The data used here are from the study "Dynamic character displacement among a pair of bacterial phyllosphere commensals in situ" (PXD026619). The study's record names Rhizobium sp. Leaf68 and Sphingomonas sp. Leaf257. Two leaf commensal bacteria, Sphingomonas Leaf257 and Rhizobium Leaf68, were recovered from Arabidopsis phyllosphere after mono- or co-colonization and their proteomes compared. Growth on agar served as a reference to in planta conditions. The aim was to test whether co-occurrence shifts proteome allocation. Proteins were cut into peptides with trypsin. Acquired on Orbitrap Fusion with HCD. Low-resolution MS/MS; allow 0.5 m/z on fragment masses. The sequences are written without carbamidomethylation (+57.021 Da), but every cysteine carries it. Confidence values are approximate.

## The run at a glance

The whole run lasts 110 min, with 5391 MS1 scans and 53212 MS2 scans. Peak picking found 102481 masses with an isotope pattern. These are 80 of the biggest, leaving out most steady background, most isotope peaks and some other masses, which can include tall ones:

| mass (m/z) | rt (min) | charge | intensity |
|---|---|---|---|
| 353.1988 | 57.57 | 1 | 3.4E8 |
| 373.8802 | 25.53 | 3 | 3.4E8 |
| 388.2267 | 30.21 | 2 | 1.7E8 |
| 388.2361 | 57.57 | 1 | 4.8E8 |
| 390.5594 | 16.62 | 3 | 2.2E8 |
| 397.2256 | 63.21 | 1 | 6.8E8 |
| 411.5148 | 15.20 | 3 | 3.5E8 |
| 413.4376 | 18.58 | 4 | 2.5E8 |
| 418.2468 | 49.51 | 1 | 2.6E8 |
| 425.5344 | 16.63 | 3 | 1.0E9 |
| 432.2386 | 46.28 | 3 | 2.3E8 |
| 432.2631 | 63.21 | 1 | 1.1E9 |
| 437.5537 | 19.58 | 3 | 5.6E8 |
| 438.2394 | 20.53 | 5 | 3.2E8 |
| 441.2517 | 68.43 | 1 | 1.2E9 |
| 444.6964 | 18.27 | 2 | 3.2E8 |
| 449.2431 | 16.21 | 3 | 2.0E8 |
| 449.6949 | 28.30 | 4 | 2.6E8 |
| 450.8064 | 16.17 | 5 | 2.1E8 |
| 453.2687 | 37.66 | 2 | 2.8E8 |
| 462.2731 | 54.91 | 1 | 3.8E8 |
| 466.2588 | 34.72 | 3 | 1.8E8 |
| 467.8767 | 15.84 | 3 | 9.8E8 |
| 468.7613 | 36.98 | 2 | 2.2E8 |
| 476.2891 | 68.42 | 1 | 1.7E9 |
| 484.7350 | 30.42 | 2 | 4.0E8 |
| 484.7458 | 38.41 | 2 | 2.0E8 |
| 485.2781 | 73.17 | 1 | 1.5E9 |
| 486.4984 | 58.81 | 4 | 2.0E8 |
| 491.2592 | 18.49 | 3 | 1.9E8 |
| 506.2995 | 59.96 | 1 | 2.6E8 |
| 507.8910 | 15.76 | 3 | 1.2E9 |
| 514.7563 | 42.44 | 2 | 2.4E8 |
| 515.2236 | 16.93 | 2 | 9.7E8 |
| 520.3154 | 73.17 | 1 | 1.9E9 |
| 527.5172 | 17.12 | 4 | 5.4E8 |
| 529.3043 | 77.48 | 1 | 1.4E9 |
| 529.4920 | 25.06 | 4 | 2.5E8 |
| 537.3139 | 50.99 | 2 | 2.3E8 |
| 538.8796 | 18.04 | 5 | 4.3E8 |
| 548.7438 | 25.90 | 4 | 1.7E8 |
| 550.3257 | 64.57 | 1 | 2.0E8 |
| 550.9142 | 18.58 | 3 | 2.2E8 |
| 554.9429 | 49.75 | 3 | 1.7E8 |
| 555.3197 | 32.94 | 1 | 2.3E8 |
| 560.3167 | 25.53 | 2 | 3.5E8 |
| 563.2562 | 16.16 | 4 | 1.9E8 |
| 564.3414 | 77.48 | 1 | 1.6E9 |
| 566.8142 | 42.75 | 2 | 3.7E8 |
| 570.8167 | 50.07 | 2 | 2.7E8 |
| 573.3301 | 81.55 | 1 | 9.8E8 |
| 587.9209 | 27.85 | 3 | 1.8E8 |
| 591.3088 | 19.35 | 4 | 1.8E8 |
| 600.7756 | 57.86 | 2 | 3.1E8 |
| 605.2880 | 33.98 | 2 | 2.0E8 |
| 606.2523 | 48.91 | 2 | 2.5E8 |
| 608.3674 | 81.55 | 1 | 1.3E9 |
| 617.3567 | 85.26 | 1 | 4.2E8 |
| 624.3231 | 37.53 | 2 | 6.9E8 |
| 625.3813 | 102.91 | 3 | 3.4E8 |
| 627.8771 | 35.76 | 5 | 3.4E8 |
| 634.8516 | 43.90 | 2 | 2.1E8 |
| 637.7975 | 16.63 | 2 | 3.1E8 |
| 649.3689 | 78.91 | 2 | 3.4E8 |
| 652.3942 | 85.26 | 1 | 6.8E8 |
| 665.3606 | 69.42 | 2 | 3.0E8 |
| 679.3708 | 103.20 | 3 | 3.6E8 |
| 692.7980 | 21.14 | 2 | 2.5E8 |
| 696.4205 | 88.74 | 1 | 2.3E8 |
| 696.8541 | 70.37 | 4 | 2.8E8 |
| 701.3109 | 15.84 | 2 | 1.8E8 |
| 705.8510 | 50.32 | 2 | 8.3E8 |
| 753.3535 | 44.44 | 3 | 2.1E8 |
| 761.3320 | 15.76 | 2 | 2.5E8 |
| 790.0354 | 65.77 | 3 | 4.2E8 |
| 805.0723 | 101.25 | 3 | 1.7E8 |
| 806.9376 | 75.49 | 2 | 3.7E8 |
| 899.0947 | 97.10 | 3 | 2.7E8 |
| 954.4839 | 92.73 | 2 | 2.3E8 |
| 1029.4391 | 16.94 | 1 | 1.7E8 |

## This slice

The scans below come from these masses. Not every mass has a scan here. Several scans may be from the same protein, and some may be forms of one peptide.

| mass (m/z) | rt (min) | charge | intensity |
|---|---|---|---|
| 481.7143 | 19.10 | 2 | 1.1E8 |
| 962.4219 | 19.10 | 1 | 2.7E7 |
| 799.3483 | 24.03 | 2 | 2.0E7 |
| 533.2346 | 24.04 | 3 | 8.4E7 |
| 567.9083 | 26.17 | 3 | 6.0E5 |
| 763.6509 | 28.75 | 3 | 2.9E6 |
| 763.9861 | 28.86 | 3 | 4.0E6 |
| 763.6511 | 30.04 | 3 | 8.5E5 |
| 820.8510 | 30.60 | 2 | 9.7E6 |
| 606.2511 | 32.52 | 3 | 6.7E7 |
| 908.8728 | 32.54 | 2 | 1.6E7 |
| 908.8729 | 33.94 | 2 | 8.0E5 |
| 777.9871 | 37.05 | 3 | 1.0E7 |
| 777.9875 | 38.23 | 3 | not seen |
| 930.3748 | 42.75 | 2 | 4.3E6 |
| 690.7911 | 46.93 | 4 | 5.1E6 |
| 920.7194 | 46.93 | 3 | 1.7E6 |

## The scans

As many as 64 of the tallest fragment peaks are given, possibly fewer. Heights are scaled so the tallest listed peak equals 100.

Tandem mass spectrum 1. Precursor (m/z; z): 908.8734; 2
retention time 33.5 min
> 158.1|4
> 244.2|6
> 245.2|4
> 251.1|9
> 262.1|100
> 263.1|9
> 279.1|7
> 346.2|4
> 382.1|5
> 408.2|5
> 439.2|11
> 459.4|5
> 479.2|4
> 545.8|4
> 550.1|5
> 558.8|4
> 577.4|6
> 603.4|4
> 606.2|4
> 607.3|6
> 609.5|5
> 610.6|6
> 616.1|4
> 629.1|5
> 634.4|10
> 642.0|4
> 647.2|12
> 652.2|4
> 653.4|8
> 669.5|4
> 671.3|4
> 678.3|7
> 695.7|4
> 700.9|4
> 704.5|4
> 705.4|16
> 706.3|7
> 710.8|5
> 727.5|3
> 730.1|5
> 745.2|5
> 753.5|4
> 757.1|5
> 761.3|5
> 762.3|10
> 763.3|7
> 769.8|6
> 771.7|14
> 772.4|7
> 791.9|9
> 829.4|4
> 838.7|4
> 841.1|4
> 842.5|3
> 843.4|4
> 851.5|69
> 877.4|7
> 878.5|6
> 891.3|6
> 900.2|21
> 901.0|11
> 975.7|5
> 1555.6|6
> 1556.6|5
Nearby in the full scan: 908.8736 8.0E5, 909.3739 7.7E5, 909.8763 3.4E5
Top candidate: DYEAAGAFDDDRNDSR
Assignment confidence: very high, 99%
Source protein: DUF2171 domain-containing protein (N4G62_07690, A0ABU5LPN5, Sphingomonas sanguinis)
Ions assigned: y2 262.1, y15^2+ 851.5, parent-H2O^2+ 900.2, y13^2+ 705.4, y5 647.2, y6 762.3, y11^2+ 634.4, a2 251.1, b7 678.3, b2 279.1, y7 877.4, b14 1555.6, b6 607.3, y2-H2O 244.2, y6-NH3 745.2, b3 408.2, b14 M+1 1556.6, b5 550.1, b4 479.2, y1-NH3 158.1

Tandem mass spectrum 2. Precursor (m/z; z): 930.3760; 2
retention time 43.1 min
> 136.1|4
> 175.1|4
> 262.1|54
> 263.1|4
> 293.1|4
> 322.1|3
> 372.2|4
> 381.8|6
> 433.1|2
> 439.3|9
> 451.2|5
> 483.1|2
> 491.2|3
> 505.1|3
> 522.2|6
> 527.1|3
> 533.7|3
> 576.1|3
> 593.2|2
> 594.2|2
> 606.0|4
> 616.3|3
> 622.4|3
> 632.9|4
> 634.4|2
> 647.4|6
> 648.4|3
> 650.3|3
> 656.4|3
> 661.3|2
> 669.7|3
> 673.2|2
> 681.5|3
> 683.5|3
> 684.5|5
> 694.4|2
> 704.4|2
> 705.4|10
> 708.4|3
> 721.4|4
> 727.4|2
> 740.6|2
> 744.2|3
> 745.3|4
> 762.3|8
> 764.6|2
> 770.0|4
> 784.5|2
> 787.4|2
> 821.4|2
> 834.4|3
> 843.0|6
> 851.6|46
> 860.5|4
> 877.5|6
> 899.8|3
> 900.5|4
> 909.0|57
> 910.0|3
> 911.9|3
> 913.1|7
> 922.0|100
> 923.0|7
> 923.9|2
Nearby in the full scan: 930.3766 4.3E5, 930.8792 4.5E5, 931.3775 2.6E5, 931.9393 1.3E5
Against scan 1, the neutral mass is about 43.01 Da heavier. Shared peaks include scan 1's y2, y5, y6, y7, y13^2+ and y15^2+. Shifted by that mass: that scan's b2 to 322.1, b3 to 451.2, b4 to 522.2, b5 to 593.2, b6 to 650.3.
Top candidate: [+43.0058]-DYEAAGAFDDDRNDSR
Assignment confidence: moderate, 80%
Source protein: DUF2171 domain-containing protein (N4G62_07690, A0ABU5LPN5, Sphingomonas sanguinis), if the peptide is right
Ions assigned: y2 262.1, y15^2+ 851.6, y13^2+ 705.4, y6 762.3, b4 522.2, y7 877.5, y5 647.4, b3 451.2, b7 721.4, y1 175.1, imm Y 136.1, y6-NH3 745.3, b6 650.3, b2 322.1, y4 491.2, b5 593.2, b3-H2O 433.1

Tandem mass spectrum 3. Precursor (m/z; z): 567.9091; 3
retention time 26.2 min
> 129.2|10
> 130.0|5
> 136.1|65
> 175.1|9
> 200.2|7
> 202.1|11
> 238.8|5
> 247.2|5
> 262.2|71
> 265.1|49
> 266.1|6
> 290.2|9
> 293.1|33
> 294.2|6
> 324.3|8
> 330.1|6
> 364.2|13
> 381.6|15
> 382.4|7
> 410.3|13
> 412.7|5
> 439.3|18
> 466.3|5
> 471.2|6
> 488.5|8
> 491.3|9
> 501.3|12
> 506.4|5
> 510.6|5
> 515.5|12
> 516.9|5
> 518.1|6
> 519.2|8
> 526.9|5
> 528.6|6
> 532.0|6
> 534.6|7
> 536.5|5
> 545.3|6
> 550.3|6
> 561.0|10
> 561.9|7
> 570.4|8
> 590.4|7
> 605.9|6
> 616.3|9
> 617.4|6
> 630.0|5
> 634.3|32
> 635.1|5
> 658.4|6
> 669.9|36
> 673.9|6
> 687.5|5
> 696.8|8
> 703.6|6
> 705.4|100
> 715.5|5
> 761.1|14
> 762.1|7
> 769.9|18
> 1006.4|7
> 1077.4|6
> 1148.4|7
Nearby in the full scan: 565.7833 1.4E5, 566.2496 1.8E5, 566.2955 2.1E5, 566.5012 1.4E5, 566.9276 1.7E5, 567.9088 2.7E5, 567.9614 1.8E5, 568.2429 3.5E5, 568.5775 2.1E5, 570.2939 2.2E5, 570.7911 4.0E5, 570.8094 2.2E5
Relative to scan 1, this peptide measures about 115.03 Da lighter. Recurring here: scan 1's y2, y11^2+ and y13^2+. Moved by the same mass: scan 1's b3 to 293.1 (b2 here), b4 to 364.2 (b3 here).
Top candidate: YEAAGAFDDDRNDSR
Assignment confidence: very high, 99%
Source protein: DUF2171 domain-containing protein (N4G62_07690, A0ABU5LPN5, Sphingomonas sanguinis)
Ions assigned: y13^2+ 705.4, y2 262.2, imm Y 136.1, a2 265.1, y12^2+ 669.9, b2 293.1, y11^2+ 634.3, y14^2+ 769.9, y7^2+ 439.3, y6^2+ 381.6, y14-H2O^2+ 761.1, b3 364.2, y1 175.1, y4 491.3, y9^2+ 570.4, y5^2+ 324.3, y10^2+ 605.9, b6-H2O 545.3

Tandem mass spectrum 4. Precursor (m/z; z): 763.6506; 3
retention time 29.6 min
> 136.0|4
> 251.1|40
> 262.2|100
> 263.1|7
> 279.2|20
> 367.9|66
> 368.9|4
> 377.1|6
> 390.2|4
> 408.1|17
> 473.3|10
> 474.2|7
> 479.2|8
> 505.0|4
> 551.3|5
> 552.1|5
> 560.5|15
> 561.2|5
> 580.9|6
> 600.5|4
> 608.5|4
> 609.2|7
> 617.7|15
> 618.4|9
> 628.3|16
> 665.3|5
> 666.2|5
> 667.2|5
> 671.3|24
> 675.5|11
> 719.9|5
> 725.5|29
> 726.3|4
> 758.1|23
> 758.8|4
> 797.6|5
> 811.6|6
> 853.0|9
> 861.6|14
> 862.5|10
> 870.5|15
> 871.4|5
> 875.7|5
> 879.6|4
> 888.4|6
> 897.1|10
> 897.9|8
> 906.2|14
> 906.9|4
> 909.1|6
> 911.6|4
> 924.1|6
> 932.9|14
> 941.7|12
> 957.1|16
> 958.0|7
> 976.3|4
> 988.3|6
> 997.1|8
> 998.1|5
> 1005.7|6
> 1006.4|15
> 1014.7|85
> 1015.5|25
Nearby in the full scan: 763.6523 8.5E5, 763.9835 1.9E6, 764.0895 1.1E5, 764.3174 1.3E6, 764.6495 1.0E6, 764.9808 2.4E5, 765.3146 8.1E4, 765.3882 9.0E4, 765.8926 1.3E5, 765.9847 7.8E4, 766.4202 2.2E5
Against scan 1, this peptide measures about 472.20 Da heavier. Recurring here: that scan's b2, b3, b4 and y2. Moved by the same mass, divided by the ion's charge: that scan's y11^2+ to 870.5 (y15^2+ here), y13^2+ to 941.7 (y17^2+ here).
Top candidate: DYEAAGAFDDDRNDSRNDSR
Assignment confidence: very high, 99%
Source protein: DUF2171 domain-containing protein (N4G62_07690, A0ABU5LPN5, Sphingomonas sanguinis)
Ions assigned: y2 262.2, b18^2+ 1014.7, y6^2+ 367.9, a2 251.1, y19^3+ 725.5, parent-H2O^3+ 758.1, b2 279.2, b3 408.1, b17^2+ 957.1, y17^3+ 628.3, y9^2+ 560.5, y15^2+ 870.5, y10^2+ 617.7, y16^2+ 906.2, y15-H2O^2+ 861.6, y17^2+ 941.7, y11^2+ 675.5, y16-H2O^2+ 897.1, y18-H2O^2+ 997.1, b4 479.2, y3 377.1, b3-H2O 390.2, imm Y 136.0

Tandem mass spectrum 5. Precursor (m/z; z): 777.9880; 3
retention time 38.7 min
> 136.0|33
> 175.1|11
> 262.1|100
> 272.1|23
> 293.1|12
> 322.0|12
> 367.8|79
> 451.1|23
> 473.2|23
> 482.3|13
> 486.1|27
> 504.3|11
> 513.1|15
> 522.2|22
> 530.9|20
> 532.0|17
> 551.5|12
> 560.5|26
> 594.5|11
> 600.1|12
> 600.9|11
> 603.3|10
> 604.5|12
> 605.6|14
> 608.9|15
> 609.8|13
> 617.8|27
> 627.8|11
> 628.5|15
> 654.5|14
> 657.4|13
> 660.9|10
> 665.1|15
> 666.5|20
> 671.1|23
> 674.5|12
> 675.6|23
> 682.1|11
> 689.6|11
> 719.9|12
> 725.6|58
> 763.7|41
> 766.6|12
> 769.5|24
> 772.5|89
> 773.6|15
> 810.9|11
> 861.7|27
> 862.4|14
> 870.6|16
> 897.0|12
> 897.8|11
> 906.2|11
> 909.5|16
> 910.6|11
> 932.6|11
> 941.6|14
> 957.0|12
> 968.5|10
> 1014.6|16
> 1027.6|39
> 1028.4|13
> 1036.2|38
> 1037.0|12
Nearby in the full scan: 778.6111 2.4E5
Relative to scan 4, the neutral mass is about 43.01 Da heavier. Shared peaks include that scan's y6^2+, y9^2+, y10^2+, y11^2+, y15^2+, y16^2+, y17^2+ and y19^3+. Moved by the same mass, divided by the ion's charge: that scan's b2 to 322.0, b3 to 451.1, b4 to 522.2, b18^2+ to 1036.2.
Top candidate: [+43.0058]-DYEAAGAFDDDRNDSRNDSR
Assignment confidence: moderate, 80%
Source protein: DUF2171 domain-containing protein (N4G62_07690, A0ABU5LPN5, Sphingomonas sanguinis), if the peptide is right
Ions assigned: y2 262.1, y6^2+ 367.8, y19^3+ 725.6, b18^2+ 1036.2, imm Y 136.0, y10^2+ 617.8, y9^2+ 560.5, y18^3+ 671.1, b3 451.1, y11^2+ 675.6, b4 522.2, y15^2+ 870.6, y17^2+ 941.6, y8^2+ 482.3, b2 322.0, y16^3+ 604.5, y16^2+ 906.2, y1 175.1

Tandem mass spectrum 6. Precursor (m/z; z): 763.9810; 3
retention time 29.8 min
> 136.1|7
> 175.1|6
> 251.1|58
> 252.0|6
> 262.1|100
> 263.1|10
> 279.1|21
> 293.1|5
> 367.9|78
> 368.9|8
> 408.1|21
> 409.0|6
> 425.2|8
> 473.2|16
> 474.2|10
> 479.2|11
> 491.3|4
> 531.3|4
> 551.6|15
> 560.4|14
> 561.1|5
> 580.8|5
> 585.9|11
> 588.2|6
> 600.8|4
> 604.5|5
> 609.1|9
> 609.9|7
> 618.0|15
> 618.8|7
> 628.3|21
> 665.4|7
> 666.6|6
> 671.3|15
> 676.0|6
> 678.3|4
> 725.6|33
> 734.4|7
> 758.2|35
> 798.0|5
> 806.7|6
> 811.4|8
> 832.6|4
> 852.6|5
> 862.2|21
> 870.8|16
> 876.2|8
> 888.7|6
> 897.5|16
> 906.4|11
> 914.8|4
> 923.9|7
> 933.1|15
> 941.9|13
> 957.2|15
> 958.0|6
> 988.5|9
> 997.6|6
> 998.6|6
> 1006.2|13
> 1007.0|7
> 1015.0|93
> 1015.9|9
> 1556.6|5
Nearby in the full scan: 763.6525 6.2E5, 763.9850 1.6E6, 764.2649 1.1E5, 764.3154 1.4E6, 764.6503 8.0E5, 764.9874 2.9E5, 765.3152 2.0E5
Compared with scan 4, this peptide measures about 0.99 Da heavier. Recurring here: that scan's y2, y6^2+, y11^2+, y15^2+, y16^2+, y17^2+, y17^3+ and y19^3+.
Top candidate: DYEAAGAFDDDRN[+0.9840]DSRNDSR
Assignment confidence: high, 95%
Source protein: DUF2171 domain-containing protein (N4G62_07690, A0ABU5LPN5, Sphingomonas sanguinis)
Ions assigned: y2 262.1, b18^2+ 1015.0, y6^2+ 367.9, a2 251.1, parent-H2O^3+ 758.2, y19^3+ 725.6, y17^3+ 628.3, y15-H2O^2+ or y15-NH3^2+ 862.2, b3 408.1, b2 279.1, y16-H2O^2+ 897.5, y4-H2O 473.2, y15^2+ 870.8, b17^2+ 957.2, y17-H2O^2+ 933.1, y17^2+ 941.9, b18-H2O^2+ or y18^2+ 1006.2, y16^2+ 906.4, b11^2+ 585.9, b4 479.2, y7^2+ 425.2, y6 734.4, imm Y 136.1, y1 175.1, b3 M+1 409.0, y18-H2O^2+ 997.6, y11^2+ 676.0, y13^2+ 806.7, b14 1556.6, y13-H2O^2+ 798.0, b7 678.3, y4 491.3

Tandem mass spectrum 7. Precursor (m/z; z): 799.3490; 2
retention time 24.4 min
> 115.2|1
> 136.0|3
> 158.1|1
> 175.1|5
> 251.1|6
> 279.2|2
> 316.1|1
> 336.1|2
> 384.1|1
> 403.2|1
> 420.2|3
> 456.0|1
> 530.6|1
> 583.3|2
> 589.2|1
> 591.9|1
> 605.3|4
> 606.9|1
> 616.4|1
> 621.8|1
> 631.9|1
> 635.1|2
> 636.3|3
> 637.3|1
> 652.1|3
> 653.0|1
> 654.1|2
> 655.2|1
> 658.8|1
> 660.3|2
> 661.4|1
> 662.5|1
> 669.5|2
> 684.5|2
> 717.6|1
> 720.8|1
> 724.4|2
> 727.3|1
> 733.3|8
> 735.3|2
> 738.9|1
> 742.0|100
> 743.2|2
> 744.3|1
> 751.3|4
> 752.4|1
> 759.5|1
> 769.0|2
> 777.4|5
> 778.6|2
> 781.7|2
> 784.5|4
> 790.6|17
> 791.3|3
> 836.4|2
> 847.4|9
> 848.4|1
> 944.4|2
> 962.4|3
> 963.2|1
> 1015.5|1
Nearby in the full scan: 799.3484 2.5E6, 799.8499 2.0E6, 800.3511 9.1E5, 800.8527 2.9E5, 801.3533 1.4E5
Top candidate: DYGSGRDYTYSSAR
Assignment confidence: very high, 99%
Source protein: DUF2171 domain-containing protein (N4G62_07690, A0ABU5LPN5, Sphingomonas sanguinis)
Ions assigned: y13^2+ 742.0, parent-H2O^2+ 790.6, y7 847.4, b7-H2O 733.3, a2 251.1, y1 175.1, b7 751.3, b6 636.3, y4 420.2, imm Y 136.0, y8 962.4, y5 583.3, b3 336.1, b7 M+1 752.4, b6 M+1 637.3, y7 M+1 848.4, y8 M+1 963.2

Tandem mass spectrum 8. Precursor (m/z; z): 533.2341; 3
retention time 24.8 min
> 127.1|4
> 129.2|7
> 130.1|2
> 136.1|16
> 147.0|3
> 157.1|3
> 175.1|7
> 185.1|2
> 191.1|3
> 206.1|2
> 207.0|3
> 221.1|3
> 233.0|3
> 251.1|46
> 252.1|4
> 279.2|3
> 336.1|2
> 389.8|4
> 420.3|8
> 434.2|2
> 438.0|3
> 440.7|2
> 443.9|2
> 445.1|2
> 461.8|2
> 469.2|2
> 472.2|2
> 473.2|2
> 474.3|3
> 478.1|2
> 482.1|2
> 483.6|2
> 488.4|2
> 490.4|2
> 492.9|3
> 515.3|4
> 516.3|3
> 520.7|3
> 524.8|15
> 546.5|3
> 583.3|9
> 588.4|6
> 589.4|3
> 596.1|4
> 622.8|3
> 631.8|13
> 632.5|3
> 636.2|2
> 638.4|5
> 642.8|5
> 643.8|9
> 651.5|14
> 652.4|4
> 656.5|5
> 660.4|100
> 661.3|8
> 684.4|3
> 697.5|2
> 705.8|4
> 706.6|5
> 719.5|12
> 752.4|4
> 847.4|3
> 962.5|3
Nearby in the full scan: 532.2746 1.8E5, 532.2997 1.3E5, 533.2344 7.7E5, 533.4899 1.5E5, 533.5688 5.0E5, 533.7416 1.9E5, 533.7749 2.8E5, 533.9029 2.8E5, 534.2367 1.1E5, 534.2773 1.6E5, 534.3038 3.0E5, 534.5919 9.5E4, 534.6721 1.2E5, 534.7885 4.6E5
Same neutral mass as scan 7, in a different charge state and at about the same time. The peaks in common include scan 7's b3, b6, y1, y4, y5, y7 and y8.
Top candidate: DYGSGRDYTYSSAR
Assignment confidence: very high, 99%
Source protein: DUF2171 domain-containing protein (N4G62_07690, A0ABU5LPN5, Sphingomonas sanguinis)
Ions assigned: y12^2+ 660.4, a2 251.1, imm Y 136.1, y12-H2O^2+ 651.5, y11^2+ 631.8, y5 583.3, y4 420.3, y1 175.1, y10^2+ 588.4, y6 684.4, y7 847.4, b2 279.2, y8 962.5, b3 336.1, b6 636.2

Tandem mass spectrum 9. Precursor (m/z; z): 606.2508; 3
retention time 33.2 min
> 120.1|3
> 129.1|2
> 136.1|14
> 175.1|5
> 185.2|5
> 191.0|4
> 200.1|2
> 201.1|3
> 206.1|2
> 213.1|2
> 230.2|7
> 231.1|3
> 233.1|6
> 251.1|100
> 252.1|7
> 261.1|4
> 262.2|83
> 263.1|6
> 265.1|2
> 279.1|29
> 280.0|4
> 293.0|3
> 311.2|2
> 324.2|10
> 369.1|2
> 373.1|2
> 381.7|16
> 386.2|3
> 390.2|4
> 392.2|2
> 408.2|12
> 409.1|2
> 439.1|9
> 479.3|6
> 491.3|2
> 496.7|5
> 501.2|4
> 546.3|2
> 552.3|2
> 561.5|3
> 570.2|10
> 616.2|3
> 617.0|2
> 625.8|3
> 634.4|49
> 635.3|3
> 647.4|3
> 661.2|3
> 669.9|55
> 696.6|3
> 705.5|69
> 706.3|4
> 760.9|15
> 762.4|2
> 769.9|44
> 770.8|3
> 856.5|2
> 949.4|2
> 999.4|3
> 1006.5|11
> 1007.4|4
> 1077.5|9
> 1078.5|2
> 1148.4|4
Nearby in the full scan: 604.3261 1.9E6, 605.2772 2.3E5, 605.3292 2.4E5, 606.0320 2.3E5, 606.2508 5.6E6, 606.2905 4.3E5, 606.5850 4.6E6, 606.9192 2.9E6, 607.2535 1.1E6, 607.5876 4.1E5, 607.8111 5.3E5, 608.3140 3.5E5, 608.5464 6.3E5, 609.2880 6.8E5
Same neutral mass as scan 1, in a different charge state and at about the same time. Recurring here: scan 1's b2, b3, b4, y2, y5, y6, y11^2+ and y13^2+.
Top candidate: DYEAAGAFDDDRNDSR
Assignment confidence: very high, 99%
Source protein: DUF2171 domain-containing protein (N4G62_07690, A0ABU5LPN5, Sphingomonas sanguinis)
Ions assigned: a2 251.1, y2 262.2, y13^2+ 705.5, y12^2+ 669.9, y11^2+ 634.4, y14^2+ 769.9, b2 279.1, y6^2+ 381.7, y14-H2O^2+ 760.9, imm Y 136.1, b3 408.2, y9^2+ 570.2, y5^2+ 324.2, y7^2+ 439.1, b4 479.3, y1 175.1, y8^2+ 496.7, b3-H2O 390.2, b2-H2O 261.1, imm F 120.1, y5 647.4, y4 491.3, y6 762.4, b3 M+1 409.1

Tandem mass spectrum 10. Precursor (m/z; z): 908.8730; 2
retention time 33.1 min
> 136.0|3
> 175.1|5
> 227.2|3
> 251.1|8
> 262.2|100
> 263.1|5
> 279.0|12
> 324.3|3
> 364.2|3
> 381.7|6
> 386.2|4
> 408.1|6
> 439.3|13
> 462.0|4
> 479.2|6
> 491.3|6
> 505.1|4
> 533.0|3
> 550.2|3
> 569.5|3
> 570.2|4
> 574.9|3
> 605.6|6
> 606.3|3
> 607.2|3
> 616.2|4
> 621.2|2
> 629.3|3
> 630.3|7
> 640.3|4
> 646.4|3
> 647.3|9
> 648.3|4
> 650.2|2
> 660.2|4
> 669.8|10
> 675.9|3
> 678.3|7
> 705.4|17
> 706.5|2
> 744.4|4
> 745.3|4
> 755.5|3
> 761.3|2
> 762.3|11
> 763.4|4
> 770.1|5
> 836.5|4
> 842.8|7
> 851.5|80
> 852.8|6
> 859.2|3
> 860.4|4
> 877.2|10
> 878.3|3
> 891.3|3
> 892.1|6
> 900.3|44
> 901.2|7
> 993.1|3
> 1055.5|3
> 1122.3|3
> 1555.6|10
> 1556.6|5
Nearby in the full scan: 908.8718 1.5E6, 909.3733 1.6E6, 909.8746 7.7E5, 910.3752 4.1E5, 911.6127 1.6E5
Same precursor as scan 1 and at about the same time. Shared peaks include scan 1's b7, b14, y2, y5, y6, y7, y13^2+ and y15^2+.
Top candidate: DYEAAGAFDDDRNDSR
Assignment confidence: very high, 99%
Source protein: DUF2171 domain-containing protein (N4G62_07690, A0ABU5LPN5, Sphingomonas sanguinis)
Ions assigned: y2 262.2, y15^2+ 851.5, y13^2+ 705.4, b2 279.0, y6 762.3, y12^2+ 669.8, b14 1555.6, y7 877.2, y5 647.3, a2 251.1, b7 678.3, y5-NH3 630.3, b3 408.1, y4 491.3, b4 479.2, b14 M+1 1556.6, y1 175.1, b7-H2O 660.2, y5 M+1 648.3, y6 M+1 763.4, y7-NH3 860.4, y9^2+ 570.2, y7 M+1 878.3, b5 550.2, y5-H2O 629.3, imm Y 136.0, b10 1055.5

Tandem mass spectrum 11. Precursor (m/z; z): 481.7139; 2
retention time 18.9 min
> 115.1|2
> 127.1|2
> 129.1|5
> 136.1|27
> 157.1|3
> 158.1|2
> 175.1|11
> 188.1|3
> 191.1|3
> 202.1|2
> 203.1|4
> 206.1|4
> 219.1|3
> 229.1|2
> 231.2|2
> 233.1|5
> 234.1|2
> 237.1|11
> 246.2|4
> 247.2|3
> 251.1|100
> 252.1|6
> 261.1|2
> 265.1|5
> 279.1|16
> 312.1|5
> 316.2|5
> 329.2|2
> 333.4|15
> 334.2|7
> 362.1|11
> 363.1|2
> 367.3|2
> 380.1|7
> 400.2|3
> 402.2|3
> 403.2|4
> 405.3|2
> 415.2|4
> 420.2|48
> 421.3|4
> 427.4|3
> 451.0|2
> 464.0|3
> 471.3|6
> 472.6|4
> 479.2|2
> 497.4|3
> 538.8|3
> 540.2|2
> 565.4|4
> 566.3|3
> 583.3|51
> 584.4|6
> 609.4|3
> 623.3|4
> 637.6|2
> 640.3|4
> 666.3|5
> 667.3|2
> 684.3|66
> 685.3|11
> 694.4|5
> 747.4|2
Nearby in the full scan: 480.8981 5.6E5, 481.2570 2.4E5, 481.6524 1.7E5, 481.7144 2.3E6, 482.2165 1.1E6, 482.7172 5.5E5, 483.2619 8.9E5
Against scan 8, the neutral mass is about 635.27 Da lighter. The peaks in common include that scan's b2, y1, y4, y5 and y6.
Top candidate: DYTYSSAR
Assignment confidence: very high, 99%
Source protein: DUF2171 domain-containing protein (N4G62_07690, A0ABU5LPN5, Sphingomonas sanguinis)
Ions assigned: a2 251.1, y6 684.3, y5 583.3, y4 420.2, imm Y 136.1, b2 279.1, y3 333.4, b3-H2O 362.1, y1 175.1, y6 M+1 685.3, b3 380.1, y5 M+1 584.4, y3-NH3 316.2, y6-H2O 666.3, y4 M+1 421.3, y5-H2O 565.4, y4-NH3 403.2, y2 246.2, y4-H2O 402.2, y1-H2O 157.1, y2-NH3 229.1, b2-H2O 261.1, b3-H2O M+1 363.1

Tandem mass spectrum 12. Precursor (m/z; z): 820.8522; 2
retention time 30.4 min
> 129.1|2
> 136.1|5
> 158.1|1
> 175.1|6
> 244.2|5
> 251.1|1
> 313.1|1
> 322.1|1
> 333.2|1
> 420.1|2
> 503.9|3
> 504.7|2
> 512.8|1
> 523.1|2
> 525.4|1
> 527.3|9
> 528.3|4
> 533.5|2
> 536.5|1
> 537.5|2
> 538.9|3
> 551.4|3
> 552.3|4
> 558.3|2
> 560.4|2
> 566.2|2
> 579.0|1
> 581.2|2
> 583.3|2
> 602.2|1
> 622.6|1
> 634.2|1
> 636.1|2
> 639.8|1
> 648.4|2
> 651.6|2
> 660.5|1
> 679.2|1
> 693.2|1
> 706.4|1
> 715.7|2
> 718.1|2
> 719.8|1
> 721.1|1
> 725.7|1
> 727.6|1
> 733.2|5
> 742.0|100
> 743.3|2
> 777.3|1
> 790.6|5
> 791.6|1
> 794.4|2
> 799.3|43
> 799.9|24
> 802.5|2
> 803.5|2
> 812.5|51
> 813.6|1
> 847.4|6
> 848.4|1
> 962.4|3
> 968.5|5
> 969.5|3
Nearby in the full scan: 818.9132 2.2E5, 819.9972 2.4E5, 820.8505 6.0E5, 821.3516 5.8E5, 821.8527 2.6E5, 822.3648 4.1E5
Compared with scan 7, this peptide measures about 43.01 Da heavier. The peaks in common include that scan's y1, y5, y7, y8 and y13^2+. Moved by the same mass: scan 7's b7 to 794.4.
Top candidate: [+43.0058]-DYGSGRDYTYSSAR
Assignment confidence: high, 85%
Source protein: DUF2171 domain-containing protein (N4G62_07690, A0ABU5LPN5, Sphingomonas sanguinis)
Ions assigned: y13^2+ 742.0, y7 847.4, y1 175.1, imm Y 136.1, y8 962.4, b7 794.4, y5 583.3, y7 M+1 848.4

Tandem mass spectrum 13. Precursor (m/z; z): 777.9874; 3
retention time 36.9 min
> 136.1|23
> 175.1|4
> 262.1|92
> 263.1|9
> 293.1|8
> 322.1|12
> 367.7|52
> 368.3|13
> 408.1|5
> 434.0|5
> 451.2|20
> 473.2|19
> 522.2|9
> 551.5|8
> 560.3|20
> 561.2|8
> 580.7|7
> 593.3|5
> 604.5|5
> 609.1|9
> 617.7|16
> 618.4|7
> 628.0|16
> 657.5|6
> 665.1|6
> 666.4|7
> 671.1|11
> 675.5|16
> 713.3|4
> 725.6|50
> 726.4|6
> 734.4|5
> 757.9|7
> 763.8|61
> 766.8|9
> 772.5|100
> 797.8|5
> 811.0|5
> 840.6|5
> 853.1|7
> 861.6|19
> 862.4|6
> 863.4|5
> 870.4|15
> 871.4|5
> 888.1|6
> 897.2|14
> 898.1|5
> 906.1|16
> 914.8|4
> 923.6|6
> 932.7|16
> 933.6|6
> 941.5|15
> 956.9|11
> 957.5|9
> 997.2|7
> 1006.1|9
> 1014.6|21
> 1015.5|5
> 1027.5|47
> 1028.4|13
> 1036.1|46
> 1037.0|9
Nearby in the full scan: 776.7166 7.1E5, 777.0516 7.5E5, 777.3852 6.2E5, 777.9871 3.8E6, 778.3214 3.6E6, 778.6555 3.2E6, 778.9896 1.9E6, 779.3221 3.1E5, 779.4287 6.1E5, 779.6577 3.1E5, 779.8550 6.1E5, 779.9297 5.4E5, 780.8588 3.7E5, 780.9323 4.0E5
Compared with scan 4, the neutral mass is about 43.01 Da heavier. Recurring here: scan 4's y9^2+, y10^2+, y11^2+, y15^2+, y16^2+, y17^2+, y17^3+ and y19^3+. Shifted by that mass, divided by the ion's charge: that scan's b2 to 322.1, b3 to 451.2, b4 to 522.2, b18^2+ to 1036.1.
Top candidate: [+43.0058]-DYEAAGAFDDDRNDSRNDSR
Assignment confidence: moderate, 75%
Source protein: DUF2171 domain-containing protein (N4G62_07690, A0ABU5LPN5, Sphingomonas sanguinis), if the peptide is right
Ions assigned: y2 262.1, y6^2+ 367.7, y19^3+ 725.6, b18^2+ 1036.1, imm Y 136.1, b3 451.2, y9^2+ 560.3, y15-H2O^2+ 861.6, y4-H2O 473.2, y17^3+ 628.0, y16^2+ 906.1, y11^2+ 675.5, y10^2+ 617.7, y17^2+ 941.5, y15^2+ 870.4, b2 322.1, y18^3+ 671.1, y18^2+ 1006.1, b4 522.2, b5 593.3, y6 734.4, y1 175.1

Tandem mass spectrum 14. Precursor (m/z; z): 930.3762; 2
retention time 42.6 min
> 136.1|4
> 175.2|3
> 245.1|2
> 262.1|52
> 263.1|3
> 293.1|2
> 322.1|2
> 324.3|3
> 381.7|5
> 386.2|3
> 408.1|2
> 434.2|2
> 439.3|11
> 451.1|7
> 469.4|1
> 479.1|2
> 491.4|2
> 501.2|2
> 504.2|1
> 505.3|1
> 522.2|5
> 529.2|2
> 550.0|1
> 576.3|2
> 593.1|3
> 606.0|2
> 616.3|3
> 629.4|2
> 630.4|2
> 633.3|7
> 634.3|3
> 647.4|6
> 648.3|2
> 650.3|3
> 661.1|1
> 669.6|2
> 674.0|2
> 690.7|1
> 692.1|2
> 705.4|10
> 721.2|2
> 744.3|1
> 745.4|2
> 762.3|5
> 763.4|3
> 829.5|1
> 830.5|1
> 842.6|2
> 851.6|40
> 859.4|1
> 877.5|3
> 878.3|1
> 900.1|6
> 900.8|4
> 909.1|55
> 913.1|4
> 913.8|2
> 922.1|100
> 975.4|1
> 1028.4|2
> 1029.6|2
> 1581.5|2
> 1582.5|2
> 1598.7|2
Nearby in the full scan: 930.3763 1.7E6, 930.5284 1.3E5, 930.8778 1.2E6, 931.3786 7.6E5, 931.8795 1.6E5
Relative to scan 1, the neutral mass is about 43.01 Da heavier. Shared peaks include scan 1's y2, y5, y6, y7, y13^2+ and y15^2+. Moved by the same mass: that scan's b3 to 451.1, b4 to 522.2, b5 to 593.1, b6 to 650.3.
Top candidate: [+43.0058]-DYEAAGAFDDDRNDSR
Assignment confidence: high, 85%
Source protein: DUF2171 domain-containing protein (N4G62_07690, A0ABU5LPN5, Sphingomonas sanguinis)
Ions assigned: y2 262.1, y15^2+ 851.6, y13^2+ 705.4, b3 451.1, b6-NH3 633.3, y5 647.4, b4 522.2, y6 762.3, imm Y 136.1, y1 175.2, b6 650.3, b5 593.1, y7 877.5, y6 M+1 763.4, y6-NH3 745.4, y5-NH3 630.4, y5 M+1 648.3, y7 M+1 878.3

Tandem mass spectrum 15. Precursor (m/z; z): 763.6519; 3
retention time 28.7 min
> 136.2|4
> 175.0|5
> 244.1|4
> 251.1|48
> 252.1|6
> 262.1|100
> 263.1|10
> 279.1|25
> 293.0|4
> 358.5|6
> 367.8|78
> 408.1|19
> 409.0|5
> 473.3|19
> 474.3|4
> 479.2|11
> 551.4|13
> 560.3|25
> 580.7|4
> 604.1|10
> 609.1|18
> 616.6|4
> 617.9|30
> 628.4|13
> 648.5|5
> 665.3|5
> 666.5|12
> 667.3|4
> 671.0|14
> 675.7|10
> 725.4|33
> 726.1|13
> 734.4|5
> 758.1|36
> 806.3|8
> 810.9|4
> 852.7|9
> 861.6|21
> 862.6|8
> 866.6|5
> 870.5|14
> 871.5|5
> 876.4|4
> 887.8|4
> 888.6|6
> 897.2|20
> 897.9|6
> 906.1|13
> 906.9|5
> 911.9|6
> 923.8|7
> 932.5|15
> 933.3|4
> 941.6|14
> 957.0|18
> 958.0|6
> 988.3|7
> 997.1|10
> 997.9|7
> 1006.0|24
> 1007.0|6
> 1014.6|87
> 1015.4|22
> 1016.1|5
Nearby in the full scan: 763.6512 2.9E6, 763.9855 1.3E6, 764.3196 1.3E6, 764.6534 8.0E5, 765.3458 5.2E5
The same precursor as scan 4. Shared peaks include that scan's y6^2+, y9^2+, y10^2+, y11^2+, y15^2+, y16^2+, y17^2+ and y19^3+.
Top candidate: DYEAAGAFDDDRNDSRNDSR
Assignment confidence: very high, 99%
Source protein: DUF2171 domain-containing protein (N4G62_07690, A0ABU5LPN5, Sphingomonas sanguinis)
Ions assigned: y2 262.1, b18^2+ 1014.6, y6^2+ 367.8, a2 251.1, parent-H2O^3+ 758.1, y19^3+ 725.4, y10^2+ 617.9, y9^2+ 560.3, b2 279.1, b3 408.1, b17^2+ 957.0, y17-H2O^2+ 932.5, y15^2+ 870.5, y17^2+ 941.6, y16^2+ 906.1, y11-H2O^2+ 666.5, b4 479.2, y11^2+ 675.7, y18-H2O^2+ 997.1, y13^2+ 806.3, b3 M+1 409.0, y1 175.0, y6 734.4, y2-H2O 244.1, imm Y 136.2

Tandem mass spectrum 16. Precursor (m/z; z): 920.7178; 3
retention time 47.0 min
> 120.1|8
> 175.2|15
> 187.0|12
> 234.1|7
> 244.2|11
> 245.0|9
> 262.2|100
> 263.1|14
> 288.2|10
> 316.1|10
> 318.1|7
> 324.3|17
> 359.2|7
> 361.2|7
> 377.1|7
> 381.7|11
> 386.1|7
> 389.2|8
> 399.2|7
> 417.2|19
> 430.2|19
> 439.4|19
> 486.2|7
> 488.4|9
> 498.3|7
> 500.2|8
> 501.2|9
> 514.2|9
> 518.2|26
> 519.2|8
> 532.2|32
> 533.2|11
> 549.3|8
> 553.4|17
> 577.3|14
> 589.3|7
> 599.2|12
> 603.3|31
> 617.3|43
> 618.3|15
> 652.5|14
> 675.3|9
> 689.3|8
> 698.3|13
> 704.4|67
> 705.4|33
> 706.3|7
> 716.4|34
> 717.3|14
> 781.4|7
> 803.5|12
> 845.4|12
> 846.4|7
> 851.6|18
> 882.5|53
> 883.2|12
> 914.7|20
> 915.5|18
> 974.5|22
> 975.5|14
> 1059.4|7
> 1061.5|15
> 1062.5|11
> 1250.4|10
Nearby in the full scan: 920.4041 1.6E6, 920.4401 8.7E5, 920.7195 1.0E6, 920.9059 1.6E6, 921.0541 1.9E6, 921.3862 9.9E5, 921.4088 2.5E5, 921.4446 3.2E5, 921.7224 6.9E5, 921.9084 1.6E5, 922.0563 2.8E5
Against scan 10, the neutral mass is about 943.40 Da heavier. The peaks in common include that scan's y1, y2 and y15^2+.
Top candidate: DYTYSSARDYEAAGAFDDDRNDSR
Assignment confidence: high, 90%
Source protein: DUF2171 domain-containing protein (N4G62_07690, A0ABU5LPN5, Sphingomonas sanguinis)
Ions assigned: y2 262.2, y23^3+ 882.5, y7^2+ 439.4, y15^2+ 851.6, y5^2+ 324.3, y1 175.2, y6^2+ 381.7, y2-H2O 244.2, b22^2+ or y11-NH3 1250.4, a6 689.3, imm F 120.1, b9 1059.4, y3 377.1

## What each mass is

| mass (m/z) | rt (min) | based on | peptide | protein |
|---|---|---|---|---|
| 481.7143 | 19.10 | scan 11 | DYTYSSAR | DUF2171 domain-containing protein (A0ABU5LPN5) |
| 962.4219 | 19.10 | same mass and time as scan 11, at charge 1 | DYTYSSAR | DUF2171 domain-containing protein (A0ABU5LPN5) |
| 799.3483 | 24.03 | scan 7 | DYGSGRDYTYSSAR | DUF2171 domain-containing protein (A0ABU5LPN5) |
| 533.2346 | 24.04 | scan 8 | DYGSGRDYTYSSAR | DUF2171 domain-containing protein (A0ABU5LPN5) |
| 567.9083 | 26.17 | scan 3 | YEAAGAFDDDRNDSR | DUF2171 domain-containing protein (A0ABU5LPN5) |
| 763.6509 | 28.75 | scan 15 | DYEAAGAFDDDRNDSRNDSR | DUF2171 domain-containing protein (A0ABU5LPN5) |
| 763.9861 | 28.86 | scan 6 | DYEAAGAFDDDRN[+0.9840]DSRNDSR | DUF2171 domain-containing protein (A0ABU5LPN5) |
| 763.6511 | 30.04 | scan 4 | DYEAAGAFDDDRNDSRNDSR | DUF2171 domain-containing protein (A0ABU5LPN5) |
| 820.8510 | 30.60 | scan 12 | [+43.0058]-DYGSGRDYTYSSAR | DUF2171 domain-containing protein (A0ABU5LPN5) |
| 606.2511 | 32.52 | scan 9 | DYEAAGAFDDDRNDSR | DUF2171 domain-containing protein (A0ABU5LPN5) |
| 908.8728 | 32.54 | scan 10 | DYEAAGAFDDDRNDSR | DUF2171 domain-containing protein (A0ABU5LPN5) |
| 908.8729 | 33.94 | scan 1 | DYEAAGAFDDDRNDSR | DUF2171 domain-containing protein (A0ABU5LPN5) |
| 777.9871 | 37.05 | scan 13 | [+43.0058]-DYEAAGAFDDDRNDSRNDSR (uncertain) | DUF2171 domain-containing protein (A0ABU5LPN5), if the peptide is right |
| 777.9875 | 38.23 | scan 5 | [+43.0058]-DYEAAGAFDDDRNDSRNDSR (uncertain) | DUF2171 domain-containing protein (A0ABU5LPN5), if the peptide is right |
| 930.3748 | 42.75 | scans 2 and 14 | [+43.0058]-DYEAAGAFDDDRNDSR | DUF2171 domain-containing protein (A0ABU5LPN5) |
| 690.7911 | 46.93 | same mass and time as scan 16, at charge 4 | DYTYSSARDYEAAGAFDDDRNDSR | DUF2171 domain-containing protein (A0ABU5LPN5) |
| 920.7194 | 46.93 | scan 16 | DYTYSSARDYEAAGAFDDDRNDSR | DUF2171 domain-containing protein (A0ABU5LPN5) |

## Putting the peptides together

- Scans 1, 3, 4, 6, 7, 8, 9, 10, 11, 12, 14, 15 and 16: 6 peptides of DUF2171 domain-containing protein (N4G62_07690, A0ABU5LPN5, Sphingomonas sanguinis). These scans cover residues 22-55 of its 433 residues. Scans 2, 5 and 13 may belong here too.